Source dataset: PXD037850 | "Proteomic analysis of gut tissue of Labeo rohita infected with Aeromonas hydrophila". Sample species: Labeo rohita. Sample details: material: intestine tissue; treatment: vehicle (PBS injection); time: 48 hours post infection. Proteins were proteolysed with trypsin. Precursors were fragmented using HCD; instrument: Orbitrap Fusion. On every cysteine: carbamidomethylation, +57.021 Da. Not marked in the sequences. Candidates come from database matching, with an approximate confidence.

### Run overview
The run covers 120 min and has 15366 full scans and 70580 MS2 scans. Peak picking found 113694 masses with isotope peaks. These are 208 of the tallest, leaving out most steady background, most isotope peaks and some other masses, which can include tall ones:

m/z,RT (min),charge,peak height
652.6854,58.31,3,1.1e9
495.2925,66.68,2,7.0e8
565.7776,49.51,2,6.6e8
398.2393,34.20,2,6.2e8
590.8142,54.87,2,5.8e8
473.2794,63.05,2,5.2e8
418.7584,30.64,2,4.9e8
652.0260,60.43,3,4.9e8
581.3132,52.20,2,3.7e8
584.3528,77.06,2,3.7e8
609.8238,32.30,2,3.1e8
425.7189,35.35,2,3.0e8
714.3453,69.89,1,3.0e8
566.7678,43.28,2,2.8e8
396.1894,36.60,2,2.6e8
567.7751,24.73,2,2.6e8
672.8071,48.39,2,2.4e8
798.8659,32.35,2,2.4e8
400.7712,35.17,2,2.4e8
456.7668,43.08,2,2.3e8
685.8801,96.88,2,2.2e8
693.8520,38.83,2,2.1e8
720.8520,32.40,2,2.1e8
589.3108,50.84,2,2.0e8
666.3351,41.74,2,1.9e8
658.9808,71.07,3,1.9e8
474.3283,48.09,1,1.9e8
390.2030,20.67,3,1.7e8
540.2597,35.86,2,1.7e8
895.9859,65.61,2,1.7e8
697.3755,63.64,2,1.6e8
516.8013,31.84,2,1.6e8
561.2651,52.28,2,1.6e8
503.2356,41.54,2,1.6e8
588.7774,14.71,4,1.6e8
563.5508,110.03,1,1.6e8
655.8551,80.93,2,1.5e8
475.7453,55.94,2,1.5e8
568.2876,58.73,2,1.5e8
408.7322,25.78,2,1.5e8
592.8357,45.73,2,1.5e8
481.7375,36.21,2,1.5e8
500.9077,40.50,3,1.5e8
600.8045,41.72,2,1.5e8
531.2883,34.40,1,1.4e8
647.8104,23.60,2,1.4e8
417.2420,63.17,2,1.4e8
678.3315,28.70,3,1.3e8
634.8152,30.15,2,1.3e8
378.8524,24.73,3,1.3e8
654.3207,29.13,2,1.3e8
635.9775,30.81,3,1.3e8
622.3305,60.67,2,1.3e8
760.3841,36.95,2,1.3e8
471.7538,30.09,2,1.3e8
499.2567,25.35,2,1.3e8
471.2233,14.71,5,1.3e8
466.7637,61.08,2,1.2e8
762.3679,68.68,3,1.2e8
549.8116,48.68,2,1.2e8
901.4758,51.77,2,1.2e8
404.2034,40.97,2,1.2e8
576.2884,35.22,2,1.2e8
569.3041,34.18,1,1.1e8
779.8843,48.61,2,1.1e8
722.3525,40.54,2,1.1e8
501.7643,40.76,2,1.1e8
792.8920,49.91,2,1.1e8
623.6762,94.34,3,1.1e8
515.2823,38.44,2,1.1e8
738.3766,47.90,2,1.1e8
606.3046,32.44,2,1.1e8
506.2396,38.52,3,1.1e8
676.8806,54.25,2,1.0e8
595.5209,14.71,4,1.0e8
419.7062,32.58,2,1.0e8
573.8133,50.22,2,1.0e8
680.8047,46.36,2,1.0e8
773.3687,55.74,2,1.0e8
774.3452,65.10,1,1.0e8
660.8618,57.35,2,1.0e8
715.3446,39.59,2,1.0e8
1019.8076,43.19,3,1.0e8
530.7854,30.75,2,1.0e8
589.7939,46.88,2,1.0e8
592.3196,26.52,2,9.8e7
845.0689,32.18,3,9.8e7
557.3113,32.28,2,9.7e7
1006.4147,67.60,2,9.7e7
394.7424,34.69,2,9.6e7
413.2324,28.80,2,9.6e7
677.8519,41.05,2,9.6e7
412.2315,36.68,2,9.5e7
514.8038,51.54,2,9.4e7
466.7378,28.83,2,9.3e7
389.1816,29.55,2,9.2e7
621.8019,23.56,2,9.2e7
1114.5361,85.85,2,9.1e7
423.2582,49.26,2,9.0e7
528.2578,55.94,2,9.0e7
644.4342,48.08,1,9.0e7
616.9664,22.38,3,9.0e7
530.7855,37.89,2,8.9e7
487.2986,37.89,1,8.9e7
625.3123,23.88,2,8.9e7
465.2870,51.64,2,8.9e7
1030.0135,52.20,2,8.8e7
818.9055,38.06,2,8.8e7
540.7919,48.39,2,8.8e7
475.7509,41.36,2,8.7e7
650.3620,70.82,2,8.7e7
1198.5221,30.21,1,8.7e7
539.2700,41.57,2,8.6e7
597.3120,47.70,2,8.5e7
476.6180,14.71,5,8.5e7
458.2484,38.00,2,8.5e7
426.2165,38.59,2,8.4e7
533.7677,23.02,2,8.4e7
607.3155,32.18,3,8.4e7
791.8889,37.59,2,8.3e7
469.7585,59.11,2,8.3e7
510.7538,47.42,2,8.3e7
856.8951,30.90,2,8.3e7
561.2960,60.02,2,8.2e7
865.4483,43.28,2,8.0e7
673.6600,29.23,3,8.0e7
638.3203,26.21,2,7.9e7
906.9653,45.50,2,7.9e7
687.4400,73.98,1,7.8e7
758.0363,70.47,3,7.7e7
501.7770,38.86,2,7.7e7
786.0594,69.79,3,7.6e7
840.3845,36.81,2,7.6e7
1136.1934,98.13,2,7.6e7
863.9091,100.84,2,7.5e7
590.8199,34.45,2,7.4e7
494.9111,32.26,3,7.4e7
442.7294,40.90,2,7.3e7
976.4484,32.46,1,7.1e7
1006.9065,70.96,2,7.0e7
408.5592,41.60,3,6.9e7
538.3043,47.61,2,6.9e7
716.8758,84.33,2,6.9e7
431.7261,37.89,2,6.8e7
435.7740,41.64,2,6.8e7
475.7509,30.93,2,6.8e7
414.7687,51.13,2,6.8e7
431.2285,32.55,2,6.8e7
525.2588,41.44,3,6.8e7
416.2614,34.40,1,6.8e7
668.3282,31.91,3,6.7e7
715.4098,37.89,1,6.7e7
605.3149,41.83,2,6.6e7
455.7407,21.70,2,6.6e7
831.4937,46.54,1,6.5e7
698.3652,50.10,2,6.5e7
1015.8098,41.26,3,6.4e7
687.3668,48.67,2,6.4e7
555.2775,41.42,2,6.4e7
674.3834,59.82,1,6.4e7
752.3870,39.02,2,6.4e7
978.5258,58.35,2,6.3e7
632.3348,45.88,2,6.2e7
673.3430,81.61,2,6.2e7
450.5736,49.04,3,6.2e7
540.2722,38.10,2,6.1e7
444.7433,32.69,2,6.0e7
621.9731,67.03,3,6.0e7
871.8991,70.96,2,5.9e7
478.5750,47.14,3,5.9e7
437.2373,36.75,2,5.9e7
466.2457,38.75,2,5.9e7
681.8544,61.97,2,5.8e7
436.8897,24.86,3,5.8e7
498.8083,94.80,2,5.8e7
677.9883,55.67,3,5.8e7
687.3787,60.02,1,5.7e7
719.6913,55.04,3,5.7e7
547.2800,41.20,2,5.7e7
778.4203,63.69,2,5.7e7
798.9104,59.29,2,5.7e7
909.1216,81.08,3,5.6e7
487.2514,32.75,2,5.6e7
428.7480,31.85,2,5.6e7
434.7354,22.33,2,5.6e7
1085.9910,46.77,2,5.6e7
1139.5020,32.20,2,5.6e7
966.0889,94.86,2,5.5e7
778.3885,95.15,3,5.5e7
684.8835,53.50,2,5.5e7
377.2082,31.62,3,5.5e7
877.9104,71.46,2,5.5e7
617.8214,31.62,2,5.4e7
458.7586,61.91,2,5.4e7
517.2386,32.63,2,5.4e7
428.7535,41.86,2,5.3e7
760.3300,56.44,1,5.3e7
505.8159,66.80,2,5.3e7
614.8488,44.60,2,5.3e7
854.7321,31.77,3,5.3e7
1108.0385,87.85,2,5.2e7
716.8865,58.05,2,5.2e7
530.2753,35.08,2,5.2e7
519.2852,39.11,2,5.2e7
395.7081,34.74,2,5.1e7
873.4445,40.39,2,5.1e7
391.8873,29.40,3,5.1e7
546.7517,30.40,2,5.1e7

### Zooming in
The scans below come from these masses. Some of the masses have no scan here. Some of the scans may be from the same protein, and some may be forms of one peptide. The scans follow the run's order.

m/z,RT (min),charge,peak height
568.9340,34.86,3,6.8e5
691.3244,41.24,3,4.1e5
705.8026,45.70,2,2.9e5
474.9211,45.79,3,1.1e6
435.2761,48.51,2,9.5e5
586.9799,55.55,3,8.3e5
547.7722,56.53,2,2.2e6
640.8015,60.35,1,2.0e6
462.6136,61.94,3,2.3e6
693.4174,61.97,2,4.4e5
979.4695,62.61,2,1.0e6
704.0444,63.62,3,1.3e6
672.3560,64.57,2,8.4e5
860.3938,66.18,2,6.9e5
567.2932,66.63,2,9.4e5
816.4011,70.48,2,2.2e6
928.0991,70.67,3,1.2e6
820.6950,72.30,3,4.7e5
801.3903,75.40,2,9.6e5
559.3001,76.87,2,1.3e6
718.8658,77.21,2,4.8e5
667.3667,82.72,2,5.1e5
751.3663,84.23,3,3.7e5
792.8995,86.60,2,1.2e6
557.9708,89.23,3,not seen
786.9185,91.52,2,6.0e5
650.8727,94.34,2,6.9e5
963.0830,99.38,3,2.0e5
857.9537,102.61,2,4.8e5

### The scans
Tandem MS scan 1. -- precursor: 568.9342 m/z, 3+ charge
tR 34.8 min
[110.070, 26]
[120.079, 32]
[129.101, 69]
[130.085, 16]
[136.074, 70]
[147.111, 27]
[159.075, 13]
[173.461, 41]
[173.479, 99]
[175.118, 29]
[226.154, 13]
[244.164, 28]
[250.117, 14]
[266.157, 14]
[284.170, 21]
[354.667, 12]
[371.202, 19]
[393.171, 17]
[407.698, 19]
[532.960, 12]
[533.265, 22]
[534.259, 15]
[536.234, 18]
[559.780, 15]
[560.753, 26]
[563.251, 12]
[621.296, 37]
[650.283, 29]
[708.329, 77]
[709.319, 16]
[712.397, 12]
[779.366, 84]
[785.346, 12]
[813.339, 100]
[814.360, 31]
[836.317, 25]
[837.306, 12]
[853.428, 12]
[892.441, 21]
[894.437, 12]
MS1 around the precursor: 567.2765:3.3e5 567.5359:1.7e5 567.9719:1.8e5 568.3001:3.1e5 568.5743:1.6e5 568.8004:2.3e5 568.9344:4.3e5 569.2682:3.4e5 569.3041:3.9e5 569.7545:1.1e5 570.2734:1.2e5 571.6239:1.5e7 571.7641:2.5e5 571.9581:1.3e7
What it could be:
  NYKDEYIASSYSHK (99%)
From: Olfactomedin-4-like protein (ROHU_023802, A0A498MKL1)
Labelled peaks:
y1: 147.111
y2: 284.170
y3: 371.202
y4: 534.259
y5: 621.296
y6: 708.329
y6++: 354.667
y7: 779.366
y8: 892.441
b5: 650.283
b6: 813.339
y1-H2O: 129.101
y1-NH3: 130.085
a2: 250.117
a6: 785.346
parent-NH3+++: 563.251
int. AS: 159.075
int. YKDE: 536.234
immonium H: 110.070
immonium Y: 136.074

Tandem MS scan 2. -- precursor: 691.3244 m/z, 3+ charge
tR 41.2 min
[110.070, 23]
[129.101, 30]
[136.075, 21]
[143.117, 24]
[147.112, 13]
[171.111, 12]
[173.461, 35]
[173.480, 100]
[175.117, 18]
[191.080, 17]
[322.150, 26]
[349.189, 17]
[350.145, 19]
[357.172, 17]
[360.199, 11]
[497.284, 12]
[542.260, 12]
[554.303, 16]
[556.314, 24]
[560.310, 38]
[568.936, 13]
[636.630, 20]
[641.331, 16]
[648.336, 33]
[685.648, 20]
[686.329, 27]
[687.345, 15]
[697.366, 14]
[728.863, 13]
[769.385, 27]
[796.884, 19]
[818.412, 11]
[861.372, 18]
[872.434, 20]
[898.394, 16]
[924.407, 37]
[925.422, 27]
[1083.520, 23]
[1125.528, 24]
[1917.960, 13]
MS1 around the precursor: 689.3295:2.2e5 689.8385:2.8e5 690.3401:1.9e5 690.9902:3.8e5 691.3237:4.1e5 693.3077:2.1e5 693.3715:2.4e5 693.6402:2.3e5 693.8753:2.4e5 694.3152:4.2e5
What it could be:
  YWEHCLVSGNQHGNTIR via the M+1 peak (90%)
From: Olfactomedin-4-like protein (ROHU_023802, A0A498MKL1)
Labelled peaks:
y1: 175.117
y5: 560.310
y6: 697.366
y6++: 349.189
y10: 1083.520
y10++: 542.260
y12++: 648.336
y14++: 796.884
y16+++: 636.630
b2: 350.145
a2: 322.150
immonium H: 110.070
immonium Y: 136.075

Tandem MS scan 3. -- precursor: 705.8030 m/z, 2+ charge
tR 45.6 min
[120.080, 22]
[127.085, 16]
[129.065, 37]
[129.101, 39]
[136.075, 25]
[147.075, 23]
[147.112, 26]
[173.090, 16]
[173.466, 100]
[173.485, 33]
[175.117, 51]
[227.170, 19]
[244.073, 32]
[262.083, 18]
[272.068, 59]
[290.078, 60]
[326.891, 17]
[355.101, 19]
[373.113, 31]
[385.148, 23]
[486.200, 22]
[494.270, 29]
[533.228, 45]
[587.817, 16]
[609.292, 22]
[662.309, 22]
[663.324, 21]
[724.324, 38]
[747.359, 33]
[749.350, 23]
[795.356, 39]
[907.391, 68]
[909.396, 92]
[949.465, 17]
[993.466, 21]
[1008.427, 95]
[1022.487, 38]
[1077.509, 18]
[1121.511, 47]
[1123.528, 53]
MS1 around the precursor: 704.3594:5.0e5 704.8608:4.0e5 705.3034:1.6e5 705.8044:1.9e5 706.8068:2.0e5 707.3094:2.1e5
What it could be:
  ECLTCTLNEDR (99%)
From: Dipeptidyl peptidase 4 (H4Q32_000540, A0ABQ8LIM7)
Labelled peaks:
y1: 175.117
y4: 533.228
y6: 747.359
y7: 907.391
y8: 1008.427
y9: 1121.511
b2: 290.078
b2-H2O: 272.068
b3-H2O: 385.148
b4-H2O: 486.200
a2: 262.083

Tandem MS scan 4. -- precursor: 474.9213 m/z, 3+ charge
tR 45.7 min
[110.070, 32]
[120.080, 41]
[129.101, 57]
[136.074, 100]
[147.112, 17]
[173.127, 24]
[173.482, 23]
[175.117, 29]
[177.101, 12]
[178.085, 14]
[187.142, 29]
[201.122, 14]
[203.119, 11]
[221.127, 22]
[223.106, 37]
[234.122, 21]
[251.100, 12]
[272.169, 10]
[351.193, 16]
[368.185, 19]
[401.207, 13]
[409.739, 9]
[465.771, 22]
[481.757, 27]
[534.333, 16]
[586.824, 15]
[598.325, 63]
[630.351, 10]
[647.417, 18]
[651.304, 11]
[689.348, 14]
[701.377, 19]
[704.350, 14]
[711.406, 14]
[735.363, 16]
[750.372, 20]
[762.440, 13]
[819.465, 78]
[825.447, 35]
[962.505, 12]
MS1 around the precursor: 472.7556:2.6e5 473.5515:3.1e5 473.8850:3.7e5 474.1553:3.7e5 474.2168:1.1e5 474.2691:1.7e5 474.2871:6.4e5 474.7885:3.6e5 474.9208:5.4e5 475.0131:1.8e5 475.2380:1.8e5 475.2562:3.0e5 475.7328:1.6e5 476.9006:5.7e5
What it could be:
  YSPLHNLPQTPR (99%)
From: Prolyl endopeptidase (ROHU_020787, A0A498MWM1)
Labelled peaks:
y1: 175.117
y2: 272.169
y5: 598.325
y6: 711.406
y7: 825.447
y8: 962.505
y8++: 481.757
y10++: 586.824
b2: 251.100
a2: 223.106
immonium H: 110.070
immonium Y: 136.074
Apparently also in the isolation window: KGDIFLVR, 2+, precursor 474.29. Ions: y4 534.333, y5 647.417, y6 762.440, y7 819.465

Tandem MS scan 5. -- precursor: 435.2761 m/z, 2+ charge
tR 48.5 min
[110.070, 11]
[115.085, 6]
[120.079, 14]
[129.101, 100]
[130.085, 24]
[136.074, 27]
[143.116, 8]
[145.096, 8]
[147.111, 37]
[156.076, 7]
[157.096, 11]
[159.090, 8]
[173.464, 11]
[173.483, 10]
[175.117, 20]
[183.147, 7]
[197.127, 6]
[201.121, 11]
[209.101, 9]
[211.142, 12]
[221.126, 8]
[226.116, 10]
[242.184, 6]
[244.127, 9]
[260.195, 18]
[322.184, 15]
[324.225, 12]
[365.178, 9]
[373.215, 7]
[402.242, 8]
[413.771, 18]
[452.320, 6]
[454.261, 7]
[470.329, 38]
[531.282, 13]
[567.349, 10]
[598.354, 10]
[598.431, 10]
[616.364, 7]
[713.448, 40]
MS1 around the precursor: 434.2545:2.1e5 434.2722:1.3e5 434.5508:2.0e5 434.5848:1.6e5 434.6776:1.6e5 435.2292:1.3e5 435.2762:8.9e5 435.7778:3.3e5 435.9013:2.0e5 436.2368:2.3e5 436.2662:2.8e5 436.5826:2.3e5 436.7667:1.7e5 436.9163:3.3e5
What it could be: no reliable match

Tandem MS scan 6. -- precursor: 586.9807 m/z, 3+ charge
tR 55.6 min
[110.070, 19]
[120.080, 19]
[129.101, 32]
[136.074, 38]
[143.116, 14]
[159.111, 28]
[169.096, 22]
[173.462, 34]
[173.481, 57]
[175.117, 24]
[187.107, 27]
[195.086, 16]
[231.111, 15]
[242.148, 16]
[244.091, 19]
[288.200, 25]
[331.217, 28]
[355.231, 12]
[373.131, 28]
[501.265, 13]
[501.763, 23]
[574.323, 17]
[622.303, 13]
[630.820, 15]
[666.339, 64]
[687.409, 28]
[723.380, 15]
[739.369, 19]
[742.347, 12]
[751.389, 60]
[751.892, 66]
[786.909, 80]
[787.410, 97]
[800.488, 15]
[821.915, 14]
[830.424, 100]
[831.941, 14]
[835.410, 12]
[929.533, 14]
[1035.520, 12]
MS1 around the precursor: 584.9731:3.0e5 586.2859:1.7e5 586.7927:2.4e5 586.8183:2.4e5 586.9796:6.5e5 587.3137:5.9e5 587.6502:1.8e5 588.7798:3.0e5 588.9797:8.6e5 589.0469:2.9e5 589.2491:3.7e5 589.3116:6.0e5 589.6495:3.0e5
What it could be:
  VSAGIANLNYNPVDRR (90%)
From: Olfactomedin-4-like protein (ROHU_023802, A0A498MKL1)
Labelled peaks:
y1: 175.117
y2: 331.217
y10++: 630.820
y11++: 666.339
y13++: 751.389
y13+++: 501.265
y14++: 786.909
y15++: 830.424
b2: 187.107
y10-NH3++: 622.303
y15-NH3++: 821.915
b2-H2O: 169.096
a2: 159.111
int. AGI: 242.148
immonium Y: 136.074
y13++ isotope: 751.892
y14++ isotope: 787.410

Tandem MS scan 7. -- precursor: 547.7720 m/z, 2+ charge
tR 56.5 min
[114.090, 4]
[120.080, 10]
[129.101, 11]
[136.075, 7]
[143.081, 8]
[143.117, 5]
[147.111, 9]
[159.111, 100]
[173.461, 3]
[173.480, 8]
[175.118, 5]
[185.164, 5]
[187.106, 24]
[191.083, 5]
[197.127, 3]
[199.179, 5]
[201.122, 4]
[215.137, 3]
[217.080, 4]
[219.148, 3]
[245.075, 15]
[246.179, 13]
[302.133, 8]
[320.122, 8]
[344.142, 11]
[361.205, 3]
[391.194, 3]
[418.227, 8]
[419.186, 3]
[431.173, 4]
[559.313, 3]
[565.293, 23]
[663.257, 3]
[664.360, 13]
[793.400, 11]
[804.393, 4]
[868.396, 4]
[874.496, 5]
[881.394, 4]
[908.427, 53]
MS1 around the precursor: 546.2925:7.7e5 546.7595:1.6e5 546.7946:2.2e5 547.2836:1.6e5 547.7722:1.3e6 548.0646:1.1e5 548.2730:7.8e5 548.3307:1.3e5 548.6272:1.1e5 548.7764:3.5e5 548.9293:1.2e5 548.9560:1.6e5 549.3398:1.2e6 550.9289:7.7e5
What it could be:
  SVDEVFGDVK (99%)
From: UMP-CMP kinase (CMPK1, A0A498N071)
Labelled peaks:
y1: 147.111
y2: 246.179
y3: 361.205
y4: 418.227
y5: 565.293
y6: 664.360
y7: 793.400
y8: 908.427
b2: 187.106
b3: 302.133
b4: 431.173
y1-H2O: 129.101
a2: 159.111
int. DE-CO: 217.080
int. DE: 245.075
int. FGD: 320.122
int. VDE: 344.142
int. VFGD: 419.186
immonium F: 120.080

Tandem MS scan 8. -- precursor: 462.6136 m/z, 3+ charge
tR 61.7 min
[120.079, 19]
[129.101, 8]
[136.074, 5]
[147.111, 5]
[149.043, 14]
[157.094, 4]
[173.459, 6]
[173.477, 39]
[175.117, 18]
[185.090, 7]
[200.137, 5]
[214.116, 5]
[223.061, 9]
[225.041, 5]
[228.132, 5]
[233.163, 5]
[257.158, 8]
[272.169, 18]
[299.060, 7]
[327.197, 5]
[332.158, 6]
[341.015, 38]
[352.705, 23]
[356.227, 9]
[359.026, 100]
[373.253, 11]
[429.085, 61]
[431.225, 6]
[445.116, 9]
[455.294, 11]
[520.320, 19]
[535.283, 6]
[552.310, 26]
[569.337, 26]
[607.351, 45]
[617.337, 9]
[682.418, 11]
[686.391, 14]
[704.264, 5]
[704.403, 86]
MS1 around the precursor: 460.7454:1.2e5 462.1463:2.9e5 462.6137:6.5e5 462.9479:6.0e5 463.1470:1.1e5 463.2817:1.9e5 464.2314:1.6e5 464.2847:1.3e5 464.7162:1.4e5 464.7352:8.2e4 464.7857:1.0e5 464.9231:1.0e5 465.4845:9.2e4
What it could be:
  KQVVNIPSFVVR (99%)
From: Small ribosomal subunit protein uS4 (ROHU_016796, A0A498NIR7)
Labelled peaks:
y1: 175.117
y3: 373.253
y4: 520.320
y5: 607.351
y6: 704.403
y6++: 352.705
b2: 257.158
b3: 356.227
b4: 455.294
b5: 569.337
b6: 682.418
y6-H2O: 686.391
b2-H2O++: 120.079
b5-NH3: 552.310
int. PS-CO: 157.094
int. PS: 185.090
int. QV-CO: 200.137
int. VN: 214.116
int. QV: 228.132
int. PSF: 332.158
int. PSFV: 431.225

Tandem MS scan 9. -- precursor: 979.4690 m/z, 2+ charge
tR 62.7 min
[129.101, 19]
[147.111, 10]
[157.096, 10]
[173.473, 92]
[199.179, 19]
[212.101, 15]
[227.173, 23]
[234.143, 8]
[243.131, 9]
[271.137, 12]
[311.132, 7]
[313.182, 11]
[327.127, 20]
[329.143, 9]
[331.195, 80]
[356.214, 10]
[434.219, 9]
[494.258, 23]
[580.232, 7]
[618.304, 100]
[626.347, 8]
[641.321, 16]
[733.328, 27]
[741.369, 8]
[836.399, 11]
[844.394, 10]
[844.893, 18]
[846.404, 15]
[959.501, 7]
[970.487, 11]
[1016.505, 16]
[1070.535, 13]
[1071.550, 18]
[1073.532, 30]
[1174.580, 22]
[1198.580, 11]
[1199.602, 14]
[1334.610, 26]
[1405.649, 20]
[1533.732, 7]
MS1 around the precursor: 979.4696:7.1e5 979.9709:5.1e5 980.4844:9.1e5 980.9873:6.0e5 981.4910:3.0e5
What it could be:
  GVNPNDYQTTQVFYPSK (99%)
From: Prolyl endopeptidase (ROHU_020787, A0A498MWM1)
Labelled peaks:
y1: 147.111
y2: 234.143
y3: 331.195
y4: 494.258
y5: 641.321
y9: 1070.535
y10: 1198.580
y14++: 844.394
b2: 157.096
b3: 271.137
y3-H2O: 313.182
b6-NH3: 580.232
a2: 129.101
int. PND: 327.127
y14++ isotope: 844.893

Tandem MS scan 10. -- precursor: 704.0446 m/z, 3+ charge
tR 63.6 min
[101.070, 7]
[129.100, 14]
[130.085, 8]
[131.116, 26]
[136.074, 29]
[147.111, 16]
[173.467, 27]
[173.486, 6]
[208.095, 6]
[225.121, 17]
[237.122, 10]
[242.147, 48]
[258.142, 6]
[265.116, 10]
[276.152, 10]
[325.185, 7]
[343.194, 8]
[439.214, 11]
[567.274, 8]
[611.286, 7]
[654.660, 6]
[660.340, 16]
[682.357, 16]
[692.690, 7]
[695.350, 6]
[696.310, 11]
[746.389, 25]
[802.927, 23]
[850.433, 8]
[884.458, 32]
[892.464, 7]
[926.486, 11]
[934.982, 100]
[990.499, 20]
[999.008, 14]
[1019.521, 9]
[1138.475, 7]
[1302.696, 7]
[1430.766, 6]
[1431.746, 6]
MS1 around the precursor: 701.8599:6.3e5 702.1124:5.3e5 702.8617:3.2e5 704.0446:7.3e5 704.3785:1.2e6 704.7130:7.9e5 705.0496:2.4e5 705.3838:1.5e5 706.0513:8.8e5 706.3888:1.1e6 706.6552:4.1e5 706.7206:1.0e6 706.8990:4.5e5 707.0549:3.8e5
What it could be:
  IQTYLQSTRPIIEQYEK (99%)
From: UMP-CMP kinase (CMPK1, A0A498N071)
Labelled peaks:
y1: 147.111
y2: 276.152
y3: 439.214
y4: 567.274
y5: 696.310
y8: 1019.521
y11++: 682.357
y12++: 746.389
y13++: 802.927
y14++: 884.458
y15++: 934.982
y16++: 999.008
b2: 242.147
b3: 343.194
y1-H2O: 129.100
y1-NH3: 130.085
y2-H2O: 258.142
y16-NH3++: 990.499
b2-NH3: 225.121
b3-H2O: 325.185
int. TY-CO: 237.122
int. TY: 265.116
immonium Q: 101.070
immonium Y: 136.074

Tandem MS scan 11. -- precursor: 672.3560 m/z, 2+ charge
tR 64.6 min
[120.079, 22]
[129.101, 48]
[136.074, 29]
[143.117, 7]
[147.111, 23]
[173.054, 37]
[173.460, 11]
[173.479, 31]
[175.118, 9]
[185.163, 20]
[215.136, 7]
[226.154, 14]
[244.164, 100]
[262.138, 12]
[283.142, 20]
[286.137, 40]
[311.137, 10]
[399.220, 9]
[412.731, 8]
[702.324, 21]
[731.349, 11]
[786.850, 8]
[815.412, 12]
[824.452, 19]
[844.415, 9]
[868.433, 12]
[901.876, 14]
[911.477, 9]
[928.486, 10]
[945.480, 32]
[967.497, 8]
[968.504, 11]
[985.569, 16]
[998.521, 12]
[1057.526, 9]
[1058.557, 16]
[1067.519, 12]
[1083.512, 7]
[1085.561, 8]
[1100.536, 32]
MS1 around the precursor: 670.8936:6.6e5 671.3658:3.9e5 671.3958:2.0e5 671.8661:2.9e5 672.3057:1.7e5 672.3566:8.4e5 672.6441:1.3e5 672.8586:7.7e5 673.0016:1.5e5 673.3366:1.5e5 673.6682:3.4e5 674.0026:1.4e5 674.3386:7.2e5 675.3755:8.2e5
What it could be:
  [Carbamyl]-ELLTLDEKDPK (90%)
From: Small ribosomal subunit protein uS4 (ROHU_016796, A0A498NIR7)
Labelled peaks:
y1: 147.111
y2: 244.164
y6: 731.349
y8: 945.480
y9: 1058.557
b1: 173.054
b2: 286.137
b3: 399.220
b9: 1100.536
y1-H2O: 129.101
y2-H2O: 226.154
b8-H2O: 967.497
b9-NH3: 1083.512
int. LT: 215.136

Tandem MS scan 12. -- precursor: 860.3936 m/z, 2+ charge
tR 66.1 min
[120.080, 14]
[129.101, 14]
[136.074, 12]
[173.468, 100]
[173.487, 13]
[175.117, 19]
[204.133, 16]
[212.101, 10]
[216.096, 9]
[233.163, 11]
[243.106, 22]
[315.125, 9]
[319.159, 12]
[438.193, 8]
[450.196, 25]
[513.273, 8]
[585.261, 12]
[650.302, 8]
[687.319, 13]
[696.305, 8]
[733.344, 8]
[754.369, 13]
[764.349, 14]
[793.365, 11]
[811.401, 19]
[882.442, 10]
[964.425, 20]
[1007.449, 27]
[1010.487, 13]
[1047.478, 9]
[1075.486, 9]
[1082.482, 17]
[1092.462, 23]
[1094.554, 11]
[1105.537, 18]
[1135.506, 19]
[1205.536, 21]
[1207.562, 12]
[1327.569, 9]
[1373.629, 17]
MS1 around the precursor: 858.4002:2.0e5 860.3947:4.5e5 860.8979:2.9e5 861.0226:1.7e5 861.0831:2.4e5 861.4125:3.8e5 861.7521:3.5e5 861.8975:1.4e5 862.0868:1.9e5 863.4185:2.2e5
What it could be:
  NQDNLQGWNTVMDGK (99%)
From: UMP-CMP kinase (CMPK1, A0A498N071)
Labelled peaks:
y2: 204.133
y3: 319.159
y4: 450.196
y6: 650.302
y7: 764.349
y9: 1007.449
y10: 1135.506
b2: 243.106
b5: 585.261
y1-H2O: 129.101

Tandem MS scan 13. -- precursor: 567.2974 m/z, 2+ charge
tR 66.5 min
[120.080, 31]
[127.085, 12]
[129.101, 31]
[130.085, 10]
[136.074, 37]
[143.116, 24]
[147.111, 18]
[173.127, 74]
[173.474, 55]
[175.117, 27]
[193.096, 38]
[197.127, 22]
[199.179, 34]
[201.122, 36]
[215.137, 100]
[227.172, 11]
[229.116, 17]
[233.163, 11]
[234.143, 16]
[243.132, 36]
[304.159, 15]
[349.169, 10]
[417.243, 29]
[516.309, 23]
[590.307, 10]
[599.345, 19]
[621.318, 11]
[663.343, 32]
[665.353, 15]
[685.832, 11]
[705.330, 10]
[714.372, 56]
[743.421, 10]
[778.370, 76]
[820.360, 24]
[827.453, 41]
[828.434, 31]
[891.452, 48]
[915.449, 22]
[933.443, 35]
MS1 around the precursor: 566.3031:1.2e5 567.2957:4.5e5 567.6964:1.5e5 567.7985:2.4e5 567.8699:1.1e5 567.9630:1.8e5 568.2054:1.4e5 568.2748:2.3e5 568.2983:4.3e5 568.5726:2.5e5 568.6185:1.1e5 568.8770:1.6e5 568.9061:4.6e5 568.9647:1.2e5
What it could be:
  EIIDM[Oxidation]VLER (99%)
From: a variant or close relative of Tubulin alpha chain (ROHU_036641, A0A498N052)
Labelled peaks:
y1: 175.117
y2: 304.159
y3: 417.243
y4: 516.309
y5: 663.343
y6: 778.370
y7: 891.452
b2: 243.132
y5-CH4SO: 599.345
y6-CH4SO: 714.372
y7-CH4SO: 827.453
a2: 215.137

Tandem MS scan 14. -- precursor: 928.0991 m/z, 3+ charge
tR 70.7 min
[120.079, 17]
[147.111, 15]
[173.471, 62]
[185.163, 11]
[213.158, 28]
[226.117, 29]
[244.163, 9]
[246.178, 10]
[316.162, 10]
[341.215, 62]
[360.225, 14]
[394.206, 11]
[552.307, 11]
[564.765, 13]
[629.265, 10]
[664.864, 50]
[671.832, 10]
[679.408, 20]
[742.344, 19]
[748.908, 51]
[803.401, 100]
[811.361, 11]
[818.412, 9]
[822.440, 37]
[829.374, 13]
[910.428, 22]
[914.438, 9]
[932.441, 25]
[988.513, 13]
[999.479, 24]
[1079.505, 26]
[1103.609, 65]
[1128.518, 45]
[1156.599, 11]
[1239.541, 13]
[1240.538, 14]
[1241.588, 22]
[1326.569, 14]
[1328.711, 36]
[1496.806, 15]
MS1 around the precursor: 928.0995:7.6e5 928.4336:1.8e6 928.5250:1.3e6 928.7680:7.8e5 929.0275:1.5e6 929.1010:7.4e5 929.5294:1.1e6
What it could be:
  AYHEQLSVAEITNSCFEPSNQMVK (99%)
From: a variant or close relative of Tubulin alpha chain (ROHU_036641, A0A498N052)
Labelled peaks:
y1: 147.111
y2: 246.178
y7: 803.401
y8: 932.441
y9: 1079.505
y10: 1239.541
y11: 1326.569
b5: 629.265
b6: 742.344
b7: 829.374
b9: 999.479
b10: 1128.518
b10++: 564.765
b12++: 671.832
y8-H2O: 914.438
b7-H2O: 811.361
b8-H2O: 910.428
immonium F: 120.079
y10 isotope: 1240.538

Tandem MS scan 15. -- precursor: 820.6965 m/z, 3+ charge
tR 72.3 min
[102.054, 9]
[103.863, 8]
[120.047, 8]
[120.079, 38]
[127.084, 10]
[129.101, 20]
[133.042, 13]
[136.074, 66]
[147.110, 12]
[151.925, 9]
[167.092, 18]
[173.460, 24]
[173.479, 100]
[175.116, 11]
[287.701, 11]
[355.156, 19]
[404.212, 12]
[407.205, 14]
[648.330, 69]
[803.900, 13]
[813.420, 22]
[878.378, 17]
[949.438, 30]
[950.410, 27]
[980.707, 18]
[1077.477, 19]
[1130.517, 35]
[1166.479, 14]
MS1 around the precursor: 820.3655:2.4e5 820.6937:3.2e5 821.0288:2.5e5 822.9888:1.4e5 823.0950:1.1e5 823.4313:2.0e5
What it could be:
  FTIGHAWTTDYGCADDPEQFK via the M+1 peak (90%)
From: Prolyl endopeptidase (ROHU_020787, A0A498MWM1)
Labelled peaks:
y1: 147.110
y5: 648.330
y7: 878.378
y8: 949.438
y10: 1166.479
b7: 813.420
b7++: 407.205
b10: 1130.517
y1-H2O: 129.101
immonium E: 102.054
immonium F: 120.079
immonium C(cam): 133.042
immonium Y: 136.074

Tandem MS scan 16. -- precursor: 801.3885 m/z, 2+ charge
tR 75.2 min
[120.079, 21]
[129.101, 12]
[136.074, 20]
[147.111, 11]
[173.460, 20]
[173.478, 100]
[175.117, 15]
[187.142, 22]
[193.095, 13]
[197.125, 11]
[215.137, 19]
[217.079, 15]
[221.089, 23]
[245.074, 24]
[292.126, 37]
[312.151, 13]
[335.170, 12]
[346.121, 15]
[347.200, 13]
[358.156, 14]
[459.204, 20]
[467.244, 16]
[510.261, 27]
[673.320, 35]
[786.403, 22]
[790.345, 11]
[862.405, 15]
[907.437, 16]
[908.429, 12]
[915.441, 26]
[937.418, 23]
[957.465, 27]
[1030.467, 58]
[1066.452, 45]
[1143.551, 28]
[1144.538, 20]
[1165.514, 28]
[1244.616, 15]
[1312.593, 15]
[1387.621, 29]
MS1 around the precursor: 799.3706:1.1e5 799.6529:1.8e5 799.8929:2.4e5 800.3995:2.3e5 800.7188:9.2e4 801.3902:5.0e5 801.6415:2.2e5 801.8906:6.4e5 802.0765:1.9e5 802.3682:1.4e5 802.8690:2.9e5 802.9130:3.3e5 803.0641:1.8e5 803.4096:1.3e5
What it could be:
  LTDELDEIYYTAR (99%)
From: Olfactomedin-4-like protein (ROHU_023802, A0A498MKL1)
Labelled peaks:
y1: 175.117
y3: 347.200
y4: 510.261
y5: 673.320
y6: 786.403
y7: 915.441
y8: 1030.467
y9: 1143.551
y11: 1387.621
b2: 215.137
b4: 459.204
b2-H2O: 197.125
b3-H2O: 312.151
a2: 187.142
int. TDE: 346.121
int. DEL: 358.156
immonium Y: 136.074
Apparently also in the isolation window: GYAFVEFDNVEDAK, 2+, precursor 802.37. Ions: y1 147.111, b2 221.089, b3 292.126, y7 790.345, y8 937.418, y9 1066.452, y11 1312.593

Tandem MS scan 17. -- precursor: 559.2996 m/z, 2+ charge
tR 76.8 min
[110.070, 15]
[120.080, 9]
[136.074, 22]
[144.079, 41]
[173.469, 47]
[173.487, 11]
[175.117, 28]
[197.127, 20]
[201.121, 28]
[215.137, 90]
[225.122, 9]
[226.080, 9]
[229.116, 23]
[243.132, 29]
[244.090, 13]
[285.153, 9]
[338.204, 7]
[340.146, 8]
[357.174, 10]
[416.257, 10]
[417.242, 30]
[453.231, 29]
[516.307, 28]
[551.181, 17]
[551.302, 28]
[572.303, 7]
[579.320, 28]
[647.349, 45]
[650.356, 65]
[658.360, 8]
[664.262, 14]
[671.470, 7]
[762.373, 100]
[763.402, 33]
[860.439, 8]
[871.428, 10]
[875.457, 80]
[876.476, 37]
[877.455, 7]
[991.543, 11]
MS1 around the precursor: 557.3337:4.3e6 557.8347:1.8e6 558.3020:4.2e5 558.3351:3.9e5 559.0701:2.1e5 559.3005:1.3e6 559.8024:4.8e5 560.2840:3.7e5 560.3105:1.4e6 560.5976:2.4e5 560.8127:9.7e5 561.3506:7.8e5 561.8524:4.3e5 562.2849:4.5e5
Compared with scan 13, the neutral mass is about 16.00 Da lighter. Shared peaks include scan 13's b2, y1, y3 and y4. Moved by the same mass: scan 13's y5 to 647.349, y6 to 762.373, y7 to 875.457.
What it could be:
  EIIDMVLER (99%)
From: a variant or close relative of Tubulin alpha chain (ROHU_036641, A0A498N052)
Labelled peaks:
y1: 175.117
y3: 417.242
y4: 516.307
y5: 647.349
y6: 762.373
y7: 875.457
b2: 243.132
b2-H2O: 225.122
b3-H2O: 338.204
b4-H2O: 453.231
a2: 215.137
int. ID-CO: 201.121
int. ID: 229.116

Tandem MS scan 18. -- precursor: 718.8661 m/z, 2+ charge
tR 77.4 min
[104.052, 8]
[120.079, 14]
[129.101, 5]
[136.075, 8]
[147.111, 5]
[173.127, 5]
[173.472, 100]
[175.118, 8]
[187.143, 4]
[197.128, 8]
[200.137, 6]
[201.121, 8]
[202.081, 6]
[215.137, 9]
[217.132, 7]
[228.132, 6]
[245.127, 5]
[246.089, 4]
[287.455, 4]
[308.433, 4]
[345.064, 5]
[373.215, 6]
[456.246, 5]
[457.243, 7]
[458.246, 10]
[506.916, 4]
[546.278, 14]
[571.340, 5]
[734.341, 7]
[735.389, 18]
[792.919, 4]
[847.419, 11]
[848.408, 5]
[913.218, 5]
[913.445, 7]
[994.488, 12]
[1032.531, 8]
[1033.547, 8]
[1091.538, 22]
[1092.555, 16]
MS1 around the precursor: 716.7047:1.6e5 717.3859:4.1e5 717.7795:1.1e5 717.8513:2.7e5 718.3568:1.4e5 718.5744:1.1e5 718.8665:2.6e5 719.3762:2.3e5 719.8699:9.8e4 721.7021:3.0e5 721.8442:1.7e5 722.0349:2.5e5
What it could be:
  LTMPFLEQCAVK (99%)
From: Prolyl endopeptidase (ROHU_020787, A0A498MWM1)
Labelled peaks:
y1: 147.111
y6: 734.341
y7: 847.419
y8: 994.488
y9: 1091.538
y9++: 546.278
b2: 215.137
y1-H2O: 129.101
b2-H2O: 197.128
a2: 187.143
immonium M: 104.052
immonium F: 120.079

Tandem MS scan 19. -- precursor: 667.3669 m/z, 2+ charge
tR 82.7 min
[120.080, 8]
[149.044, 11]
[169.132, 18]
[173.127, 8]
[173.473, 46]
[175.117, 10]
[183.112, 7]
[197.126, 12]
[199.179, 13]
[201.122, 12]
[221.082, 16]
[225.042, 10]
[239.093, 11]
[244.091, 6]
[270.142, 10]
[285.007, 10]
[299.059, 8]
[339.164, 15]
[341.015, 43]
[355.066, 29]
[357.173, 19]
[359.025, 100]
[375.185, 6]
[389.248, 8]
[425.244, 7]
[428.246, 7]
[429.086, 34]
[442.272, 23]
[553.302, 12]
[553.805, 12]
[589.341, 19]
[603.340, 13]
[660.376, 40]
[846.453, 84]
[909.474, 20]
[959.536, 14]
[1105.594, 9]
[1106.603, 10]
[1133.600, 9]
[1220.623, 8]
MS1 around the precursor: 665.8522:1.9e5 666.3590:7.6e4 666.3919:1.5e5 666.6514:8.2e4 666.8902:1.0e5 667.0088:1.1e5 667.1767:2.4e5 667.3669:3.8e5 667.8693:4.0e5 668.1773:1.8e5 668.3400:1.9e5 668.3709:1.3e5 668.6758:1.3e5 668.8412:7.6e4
What it could be:
  LSSSIWAFPAVR (99%)
From: Olfactomedin-4-like protein (ROHU_023802, A0A498MKL1)
Labelled peaks:
y1: 175.117
y4: 442.272
y5: 589.341
y6: 660.376
y7: 846.453
y8: 959.536
y10: 1133.600
y11: 1220.623
b2: 201.122
b4: 375.185
y4-NH3: 425.244
b2-H2O: 183.112
b3-H2O: 270.142
b4-H2O: 357.173
a2: 173.127
immonium F: 120.080

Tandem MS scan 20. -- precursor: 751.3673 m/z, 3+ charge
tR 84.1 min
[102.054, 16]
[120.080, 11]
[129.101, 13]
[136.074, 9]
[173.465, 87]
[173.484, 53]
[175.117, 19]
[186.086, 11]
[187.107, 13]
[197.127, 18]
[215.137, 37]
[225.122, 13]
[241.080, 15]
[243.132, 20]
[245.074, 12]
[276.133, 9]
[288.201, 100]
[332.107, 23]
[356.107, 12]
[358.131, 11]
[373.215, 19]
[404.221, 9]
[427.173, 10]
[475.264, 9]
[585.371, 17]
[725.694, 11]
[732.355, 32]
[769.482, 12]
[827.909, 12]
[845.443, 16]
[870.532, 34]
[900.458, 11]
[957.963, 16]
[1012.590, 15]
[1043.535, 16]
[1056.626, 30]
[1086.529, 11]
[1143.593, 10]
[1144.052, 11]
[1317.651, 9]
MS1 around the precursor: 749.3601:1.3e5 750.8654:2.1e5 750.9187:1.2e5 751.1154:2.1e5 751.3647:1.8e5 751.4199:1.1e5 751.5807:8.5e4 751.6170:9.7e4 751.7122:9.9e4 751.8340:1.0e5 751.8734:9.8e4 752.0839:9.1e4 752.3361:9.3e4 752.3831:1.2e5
What it could be: no peptide assigned

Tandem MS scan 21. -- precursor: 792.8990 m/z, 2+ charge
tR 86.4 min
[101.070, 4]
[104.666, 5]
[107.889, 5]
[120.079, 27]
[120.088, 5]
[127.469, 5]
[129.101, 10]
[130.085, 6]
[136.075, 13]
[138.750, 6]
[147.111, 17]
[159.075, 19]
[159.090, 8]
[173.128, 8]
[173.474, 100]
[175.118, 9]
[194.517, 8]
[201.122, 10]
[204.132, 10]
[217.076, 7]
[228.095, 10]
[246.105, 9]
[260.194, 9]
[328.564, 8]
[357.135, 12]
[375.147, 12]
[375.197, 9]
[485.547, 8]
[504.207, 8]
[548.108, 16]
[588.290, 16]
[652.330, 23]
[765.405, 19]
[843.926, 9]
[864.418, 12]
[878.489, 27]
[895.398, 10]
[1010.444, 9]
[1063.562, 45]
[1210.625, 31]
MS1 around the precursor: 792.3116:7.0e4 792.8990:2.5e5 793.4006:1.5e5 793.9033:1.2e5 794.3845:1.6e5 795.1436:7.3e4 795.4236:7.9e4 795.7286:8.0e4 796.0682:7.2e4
What it could be:
  TGSEFGQLIDNYIK (99%)
From: UMP-CMP kinase (CMPK1, A0A498N071)
Labelled peaks:
y1: 147.111
y2: 260.194
y5: 652.330
y6: 765.405
y7: 878.489
y9: 1063.562
y10: 1210.625
b2: 159.075
b3: 246.105
b4: 375.147
y1-H2O: 129.101
y1-NH3: 130.085
b3-H2O: 228.095
b4-H2O: 357.135
b5-H2O: 504.207
immonium Q: 101.070
immonium F: 120.079
immonium Y: 136.075

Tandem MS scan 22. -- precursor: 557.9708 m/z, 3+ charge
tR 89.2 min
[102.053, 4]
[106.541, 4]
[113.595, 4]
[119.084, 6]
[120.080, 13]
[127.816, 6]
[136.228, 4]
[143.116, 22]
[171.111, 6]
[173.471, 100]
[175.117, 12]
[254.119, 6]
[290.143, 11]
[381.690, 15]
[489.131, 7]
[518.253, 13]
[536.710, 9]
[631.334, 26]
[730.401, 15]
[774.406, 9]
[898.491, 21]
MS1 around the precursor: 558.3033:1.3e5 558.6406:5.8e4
What it could be:
  AVFVDLEPAVIDEVR (90%)
From: a variant or close relative of Tubulin alpha chain (ROHU_036641, A0A498N052)
Labelled peaks:
y1: 175.117
y4: 518.253
y5: 631.334
y6: 730.401
y8: 898.491
b2: 171.111
a2: 143.116
immonium E: 102.053
immonium F: 120.080

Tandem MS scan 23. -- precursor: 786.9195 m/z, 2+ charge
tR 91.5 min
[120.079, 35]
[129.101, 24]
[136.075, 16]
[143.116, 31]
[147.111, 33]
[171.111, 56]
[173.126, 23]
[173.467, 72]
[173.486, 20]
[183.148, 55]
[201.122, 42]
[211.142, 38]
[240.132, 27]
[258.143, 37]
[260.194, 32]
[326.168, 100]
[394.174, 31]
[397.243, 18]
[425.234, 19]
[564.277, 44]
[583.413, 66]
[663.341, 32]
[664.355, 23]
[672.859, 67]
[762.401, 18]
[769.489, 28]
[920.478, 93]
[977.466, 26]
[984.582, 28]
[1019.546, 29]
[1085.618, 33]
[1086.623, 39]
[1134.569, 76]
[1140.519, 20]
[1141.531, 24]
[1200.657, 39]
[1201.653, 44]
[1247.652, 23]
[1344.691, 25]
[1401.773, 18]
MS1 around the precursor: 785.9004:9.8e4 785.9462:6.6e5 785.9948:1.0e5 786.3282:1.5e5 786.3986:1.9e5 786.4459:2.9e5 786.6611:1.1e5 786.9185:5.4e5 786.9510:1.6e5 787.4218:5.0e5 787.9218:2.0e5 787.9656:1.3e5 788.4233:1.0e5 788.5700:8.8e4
What it could be:
  DLPLDVGTVVGLSCK (99%)
From: Prolyl endopeptidase (ROHU_020787, A0A498MWM1)
Labelled peaks:
y1: 147.111
y3: 394.174
y5: 564.277
y6: 663.341
y7: 762.401
y9: 920.478
y10: 1019.546
y11: 1134.569
y12: 1247.652
y13: 1344.691
y13++: 672.859
b3: 326.168
y1-H2O: 129.101
a2: 201.122
int. PLDV: 425.234
Apparently also in the isolation window: VASLDTSQWPLLLK, 2+, precursor 785.95. Ions: b2 171.111, b3 258.143, y2 260.194, y5 583.413, y6 769.489, y8 984.582, y9 1085.618, y10 1200.657

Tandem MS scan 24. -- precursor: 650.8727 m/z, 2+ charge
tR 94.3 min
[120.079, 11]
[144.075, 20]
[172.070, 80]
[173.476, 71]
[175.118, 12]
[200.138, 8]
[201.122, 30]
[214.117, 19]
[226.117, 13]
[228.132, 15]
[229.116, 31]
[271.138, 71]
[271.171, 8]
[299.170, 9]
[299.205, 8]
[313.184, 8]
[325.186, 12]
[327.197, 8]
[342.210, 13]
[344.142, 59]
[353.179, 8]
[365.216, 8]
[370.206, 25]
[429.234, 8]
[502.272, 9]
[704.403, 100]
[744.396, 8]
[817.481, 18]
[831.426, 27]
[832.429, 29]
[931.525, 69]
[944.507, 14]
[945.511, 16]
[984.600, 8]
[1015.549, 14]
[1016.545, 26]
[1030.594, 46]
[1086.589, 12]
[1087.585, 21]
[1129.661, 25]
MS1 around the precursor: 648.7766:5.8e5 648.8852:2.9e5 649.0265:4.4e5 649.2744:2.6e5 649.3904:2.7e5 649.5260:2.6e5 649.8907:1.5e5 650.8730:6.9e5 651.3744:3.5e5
Relative to scan 8, this peptide measures about 85.09 Da lighter. The peaks in common include that scan's y1 and y6. Moved by the same mass: scan 8's b2 to 172.070 (b1 here), b3 to 271.138 (b2 here), b4 to 370.206 (b3 here).
What it could be:
  [Carbamyl]-QVVNIPSFVVR (85%)
  something unlisted (15%)
From: Small ribosomal subunit protein uS4 (ROHU_016796, A0A498NIR7)
Labelled peaks:
y1: 175.118
y6: 704.403
y7: 817.481
y8: 931.525
y9: 1030.594
y10: 1129.661
b1: 172.070
b2: 271.138
b3: 370.206
b3-NH3: 353.179
a1: 144.075
a3: 342.210
int. NI-CO: 200.138
int. VN: 214.117
int. NI: 228.132
int. VVN: 313.184
int. NIP: 325.186
int. VNI: 327.197
immonium F: 120.079

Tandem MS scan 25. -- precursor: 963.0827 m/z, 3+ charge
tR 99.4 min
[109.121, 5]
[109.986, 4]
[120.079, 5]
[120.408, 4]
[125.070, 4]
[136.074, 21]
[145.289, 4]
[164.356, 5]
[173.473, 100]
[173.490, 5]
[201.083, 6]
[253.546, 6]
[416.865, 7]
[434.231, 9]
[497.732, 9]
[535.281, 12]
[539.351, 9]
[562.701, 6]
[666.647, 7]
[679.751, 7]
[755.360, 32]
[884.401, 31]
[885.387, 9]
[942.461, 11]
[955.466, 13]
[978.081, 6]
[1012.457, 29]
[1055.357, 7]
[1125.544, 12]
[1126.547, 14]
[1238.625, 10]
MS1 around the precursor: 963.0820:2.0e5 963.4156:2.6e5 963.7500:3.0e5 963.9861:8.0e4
What it could be:
  QNCFDDFQCAAEYLIQEGYTTASR (90%)
From: Prolyl endopeptidase (ROHU_020787, A0A498MWM1)
Labelled peaks:
y4: 434.231
y5: 535.281
y7: 755.360
y8: 884.401
y9: 1012.457
y10: 1125.544
y11: 1238.625
y9-H2O++: 497.732
int. AE: 201.083
immonium F: 120.079
immonium Y: 136.074
y10 isotope: 1126.547

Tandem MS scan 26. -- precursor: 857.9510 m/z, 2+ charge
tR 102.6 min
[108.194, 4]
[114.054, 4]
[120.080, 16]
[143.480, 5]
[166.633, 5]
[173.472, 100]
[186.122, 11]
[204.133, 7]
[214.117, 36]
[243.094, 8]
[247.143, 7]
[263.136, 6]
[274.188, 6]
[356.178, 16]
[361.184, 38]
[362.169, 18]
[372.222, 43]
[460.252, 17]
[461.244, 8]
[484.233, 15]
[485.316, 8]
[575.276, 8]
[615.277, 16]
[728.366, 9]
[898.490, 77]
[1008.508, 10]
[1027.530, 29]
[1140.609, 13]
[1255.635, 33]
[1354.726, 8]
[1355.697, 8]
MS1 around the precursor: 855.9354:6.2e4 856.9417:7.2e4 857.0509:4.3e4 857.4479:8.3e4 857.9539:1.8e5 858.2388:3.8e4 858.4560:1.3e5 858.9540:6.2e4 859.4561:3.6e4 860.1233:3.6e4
What it could be:
  [Carbamyl]-AVFVDLEPAVIDEVR (85%)
  something unlisted (15%)
From: a variant or close relative of Tubulin alpha chain (ROHU_036641, A0A498N052)
Labelled peaks:
y2: 274.188
y8: 898.490
y9: 1027.530
y10: 1140.609
y11: 1255.635
y12: 1354.726
b2: 214.117
b3: 361.184
b4: 460.252
b5: 575.276
a2: 186.122
int. VF: 247.143
int. FVD: 362.169
immonium F: 120.080

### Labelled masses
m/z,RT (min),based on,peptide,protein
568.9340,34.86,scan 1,NYKDEYIASSYSHK,Olfactomedin-4-like protein (A0A498MKL1)
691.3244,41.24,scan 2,YWEHCLVSGNQHGNTIR via the M+1 peak,Olfactomedin-4-like protein (A0A498MKL1)
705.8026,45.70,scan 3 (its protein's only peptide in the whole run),ECLTCTLNEDR,Dipeptidyl peptidase 4 (A0ABQ8LIM7) (rests on one peptide)
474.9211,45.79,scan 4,YSPLHNLPQTPR,Prolyl endopeptidase (A0A498MWM1)
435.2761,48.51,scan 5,unknown,-
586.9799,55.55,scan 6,VSAGIANLNYNPVDRR,Olfactomedin-4-like protein (A0A498MKL1)
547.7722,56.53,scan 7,SVDEVFGDVK,CMPK1
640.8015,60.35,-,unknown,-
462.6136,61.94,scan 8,KQVVNIPSFVVR,Small ribosomal subunit protein uS4 (A0A498NIR7)
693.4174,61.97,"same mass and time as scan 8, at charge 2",KQVVNIPSFVVR,Small ribosomal subunit protein uS4 (A0A498NIR7)
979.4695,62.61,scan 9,GVNPNDYQTTQVFYPSK,Prolyl endopeptidase (A0A498MWM1)
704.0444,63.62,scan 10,IQTYLQSTRPIIEQYEK,CMPK1
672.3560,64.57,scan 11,[Carbamyl]-ELLTLDEKDPK,Small ribosomal subunit protein uS4 (A0A498NIR7)
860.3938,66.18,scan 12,NQDNLQGWNTVMDGK,CMPK1
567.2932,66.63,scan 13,EIIDM[Oxidation]VLER,a variant or close relative of Tubulin alpha chain (A0A498N052)
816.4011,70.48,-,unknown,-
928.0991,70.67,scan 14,AYHEQLSVAEITNSCFEPSNQMVK,a variant or close relative of Tubulin alpha chain (A0A498N052)
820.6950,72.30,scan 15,FTIGHAWTTDYGCADDPEQFK via the M+1 peak,Prolyl endopeptidase (A0A498MWM1)
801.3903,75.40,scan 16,LTDELDEIYYTAR,Olfactomedin-4-like protein (A0A498MKL1)
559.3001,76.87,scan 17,EIIDMVLER,a variant or close relative of Tubulin alpha chain (A0A498N052)
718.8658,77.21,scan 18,LTMPFLEQCAVK,Prolyl endopeptidase (A0A498MWM1)
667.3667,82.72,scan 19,LSSSIWAFPAVR,Olfactomedin-4-like protein (A0A498MKL1)
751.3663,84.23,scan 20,unknown,-
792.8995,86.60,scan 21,TGSEFGQLIDNYIK,CMPK1
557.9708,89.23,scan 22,AVFVDLEPAVIDEVR,a variant or close relative of Tubulin alpha chain (A0A498N052)
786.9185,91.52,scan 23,DLPLDVGTVVGLSCK,Prolyl endopeptidase (A0A498MWM1)
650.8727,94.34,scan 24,[Carbamyl]-QVVNIPSFVVR,Small ribosomal subunit protein uS4 (A0A498NIR7)
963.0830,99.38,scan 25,QNCFDDFQCAAEYLIQEGYTTASR,Prolyl endopeptidase (A0A498MWM1)
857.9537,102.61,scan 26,[Carbamyl]-AVFVDLEPAVIDEVR,a variant or close relative of Tubulin alpha chain (A0A498N052)

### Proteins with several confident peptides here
- Scans 1, 2, 6, 16 and 19: 5 peptides of Olfactomedin-4-like protein (ROHU_023802, A0A498MKL1). These scans cover residues 32-43, 106-118, 222-238, 251-264 and 418-433 of its 449 residues.
- Scans 4, 9, 15, 18, 23 and 25: 6 peptides of Prolyl endopeptidase (ROHU_020787, A0A498MWM1). These scans cover residues 42-53, 367-381, 422-438, 517-540, 582-602 and 607-618 of its 703 residues.
- Scans 7, 10, 12 and 21: 4 peptides of UMP-CMP kinase (CMPK1, A0A498N071). These scans cover residues 46-59, 102-116, 157-173 and 185-194 of its 201 residues.
- Scans 8, 11 and 24: 3 peptides of Small ribosomal subunit protein uS4 (ROHU_016796, A0A498NIR7). These scans cover residues 59-69 and 139-150 of its 194 residues.
- Scans 13, 14, 17, 22 and 26: 3 peptides of Tubulin alpha chain (ROHU_036641, A0A498N052) or of its close relatives.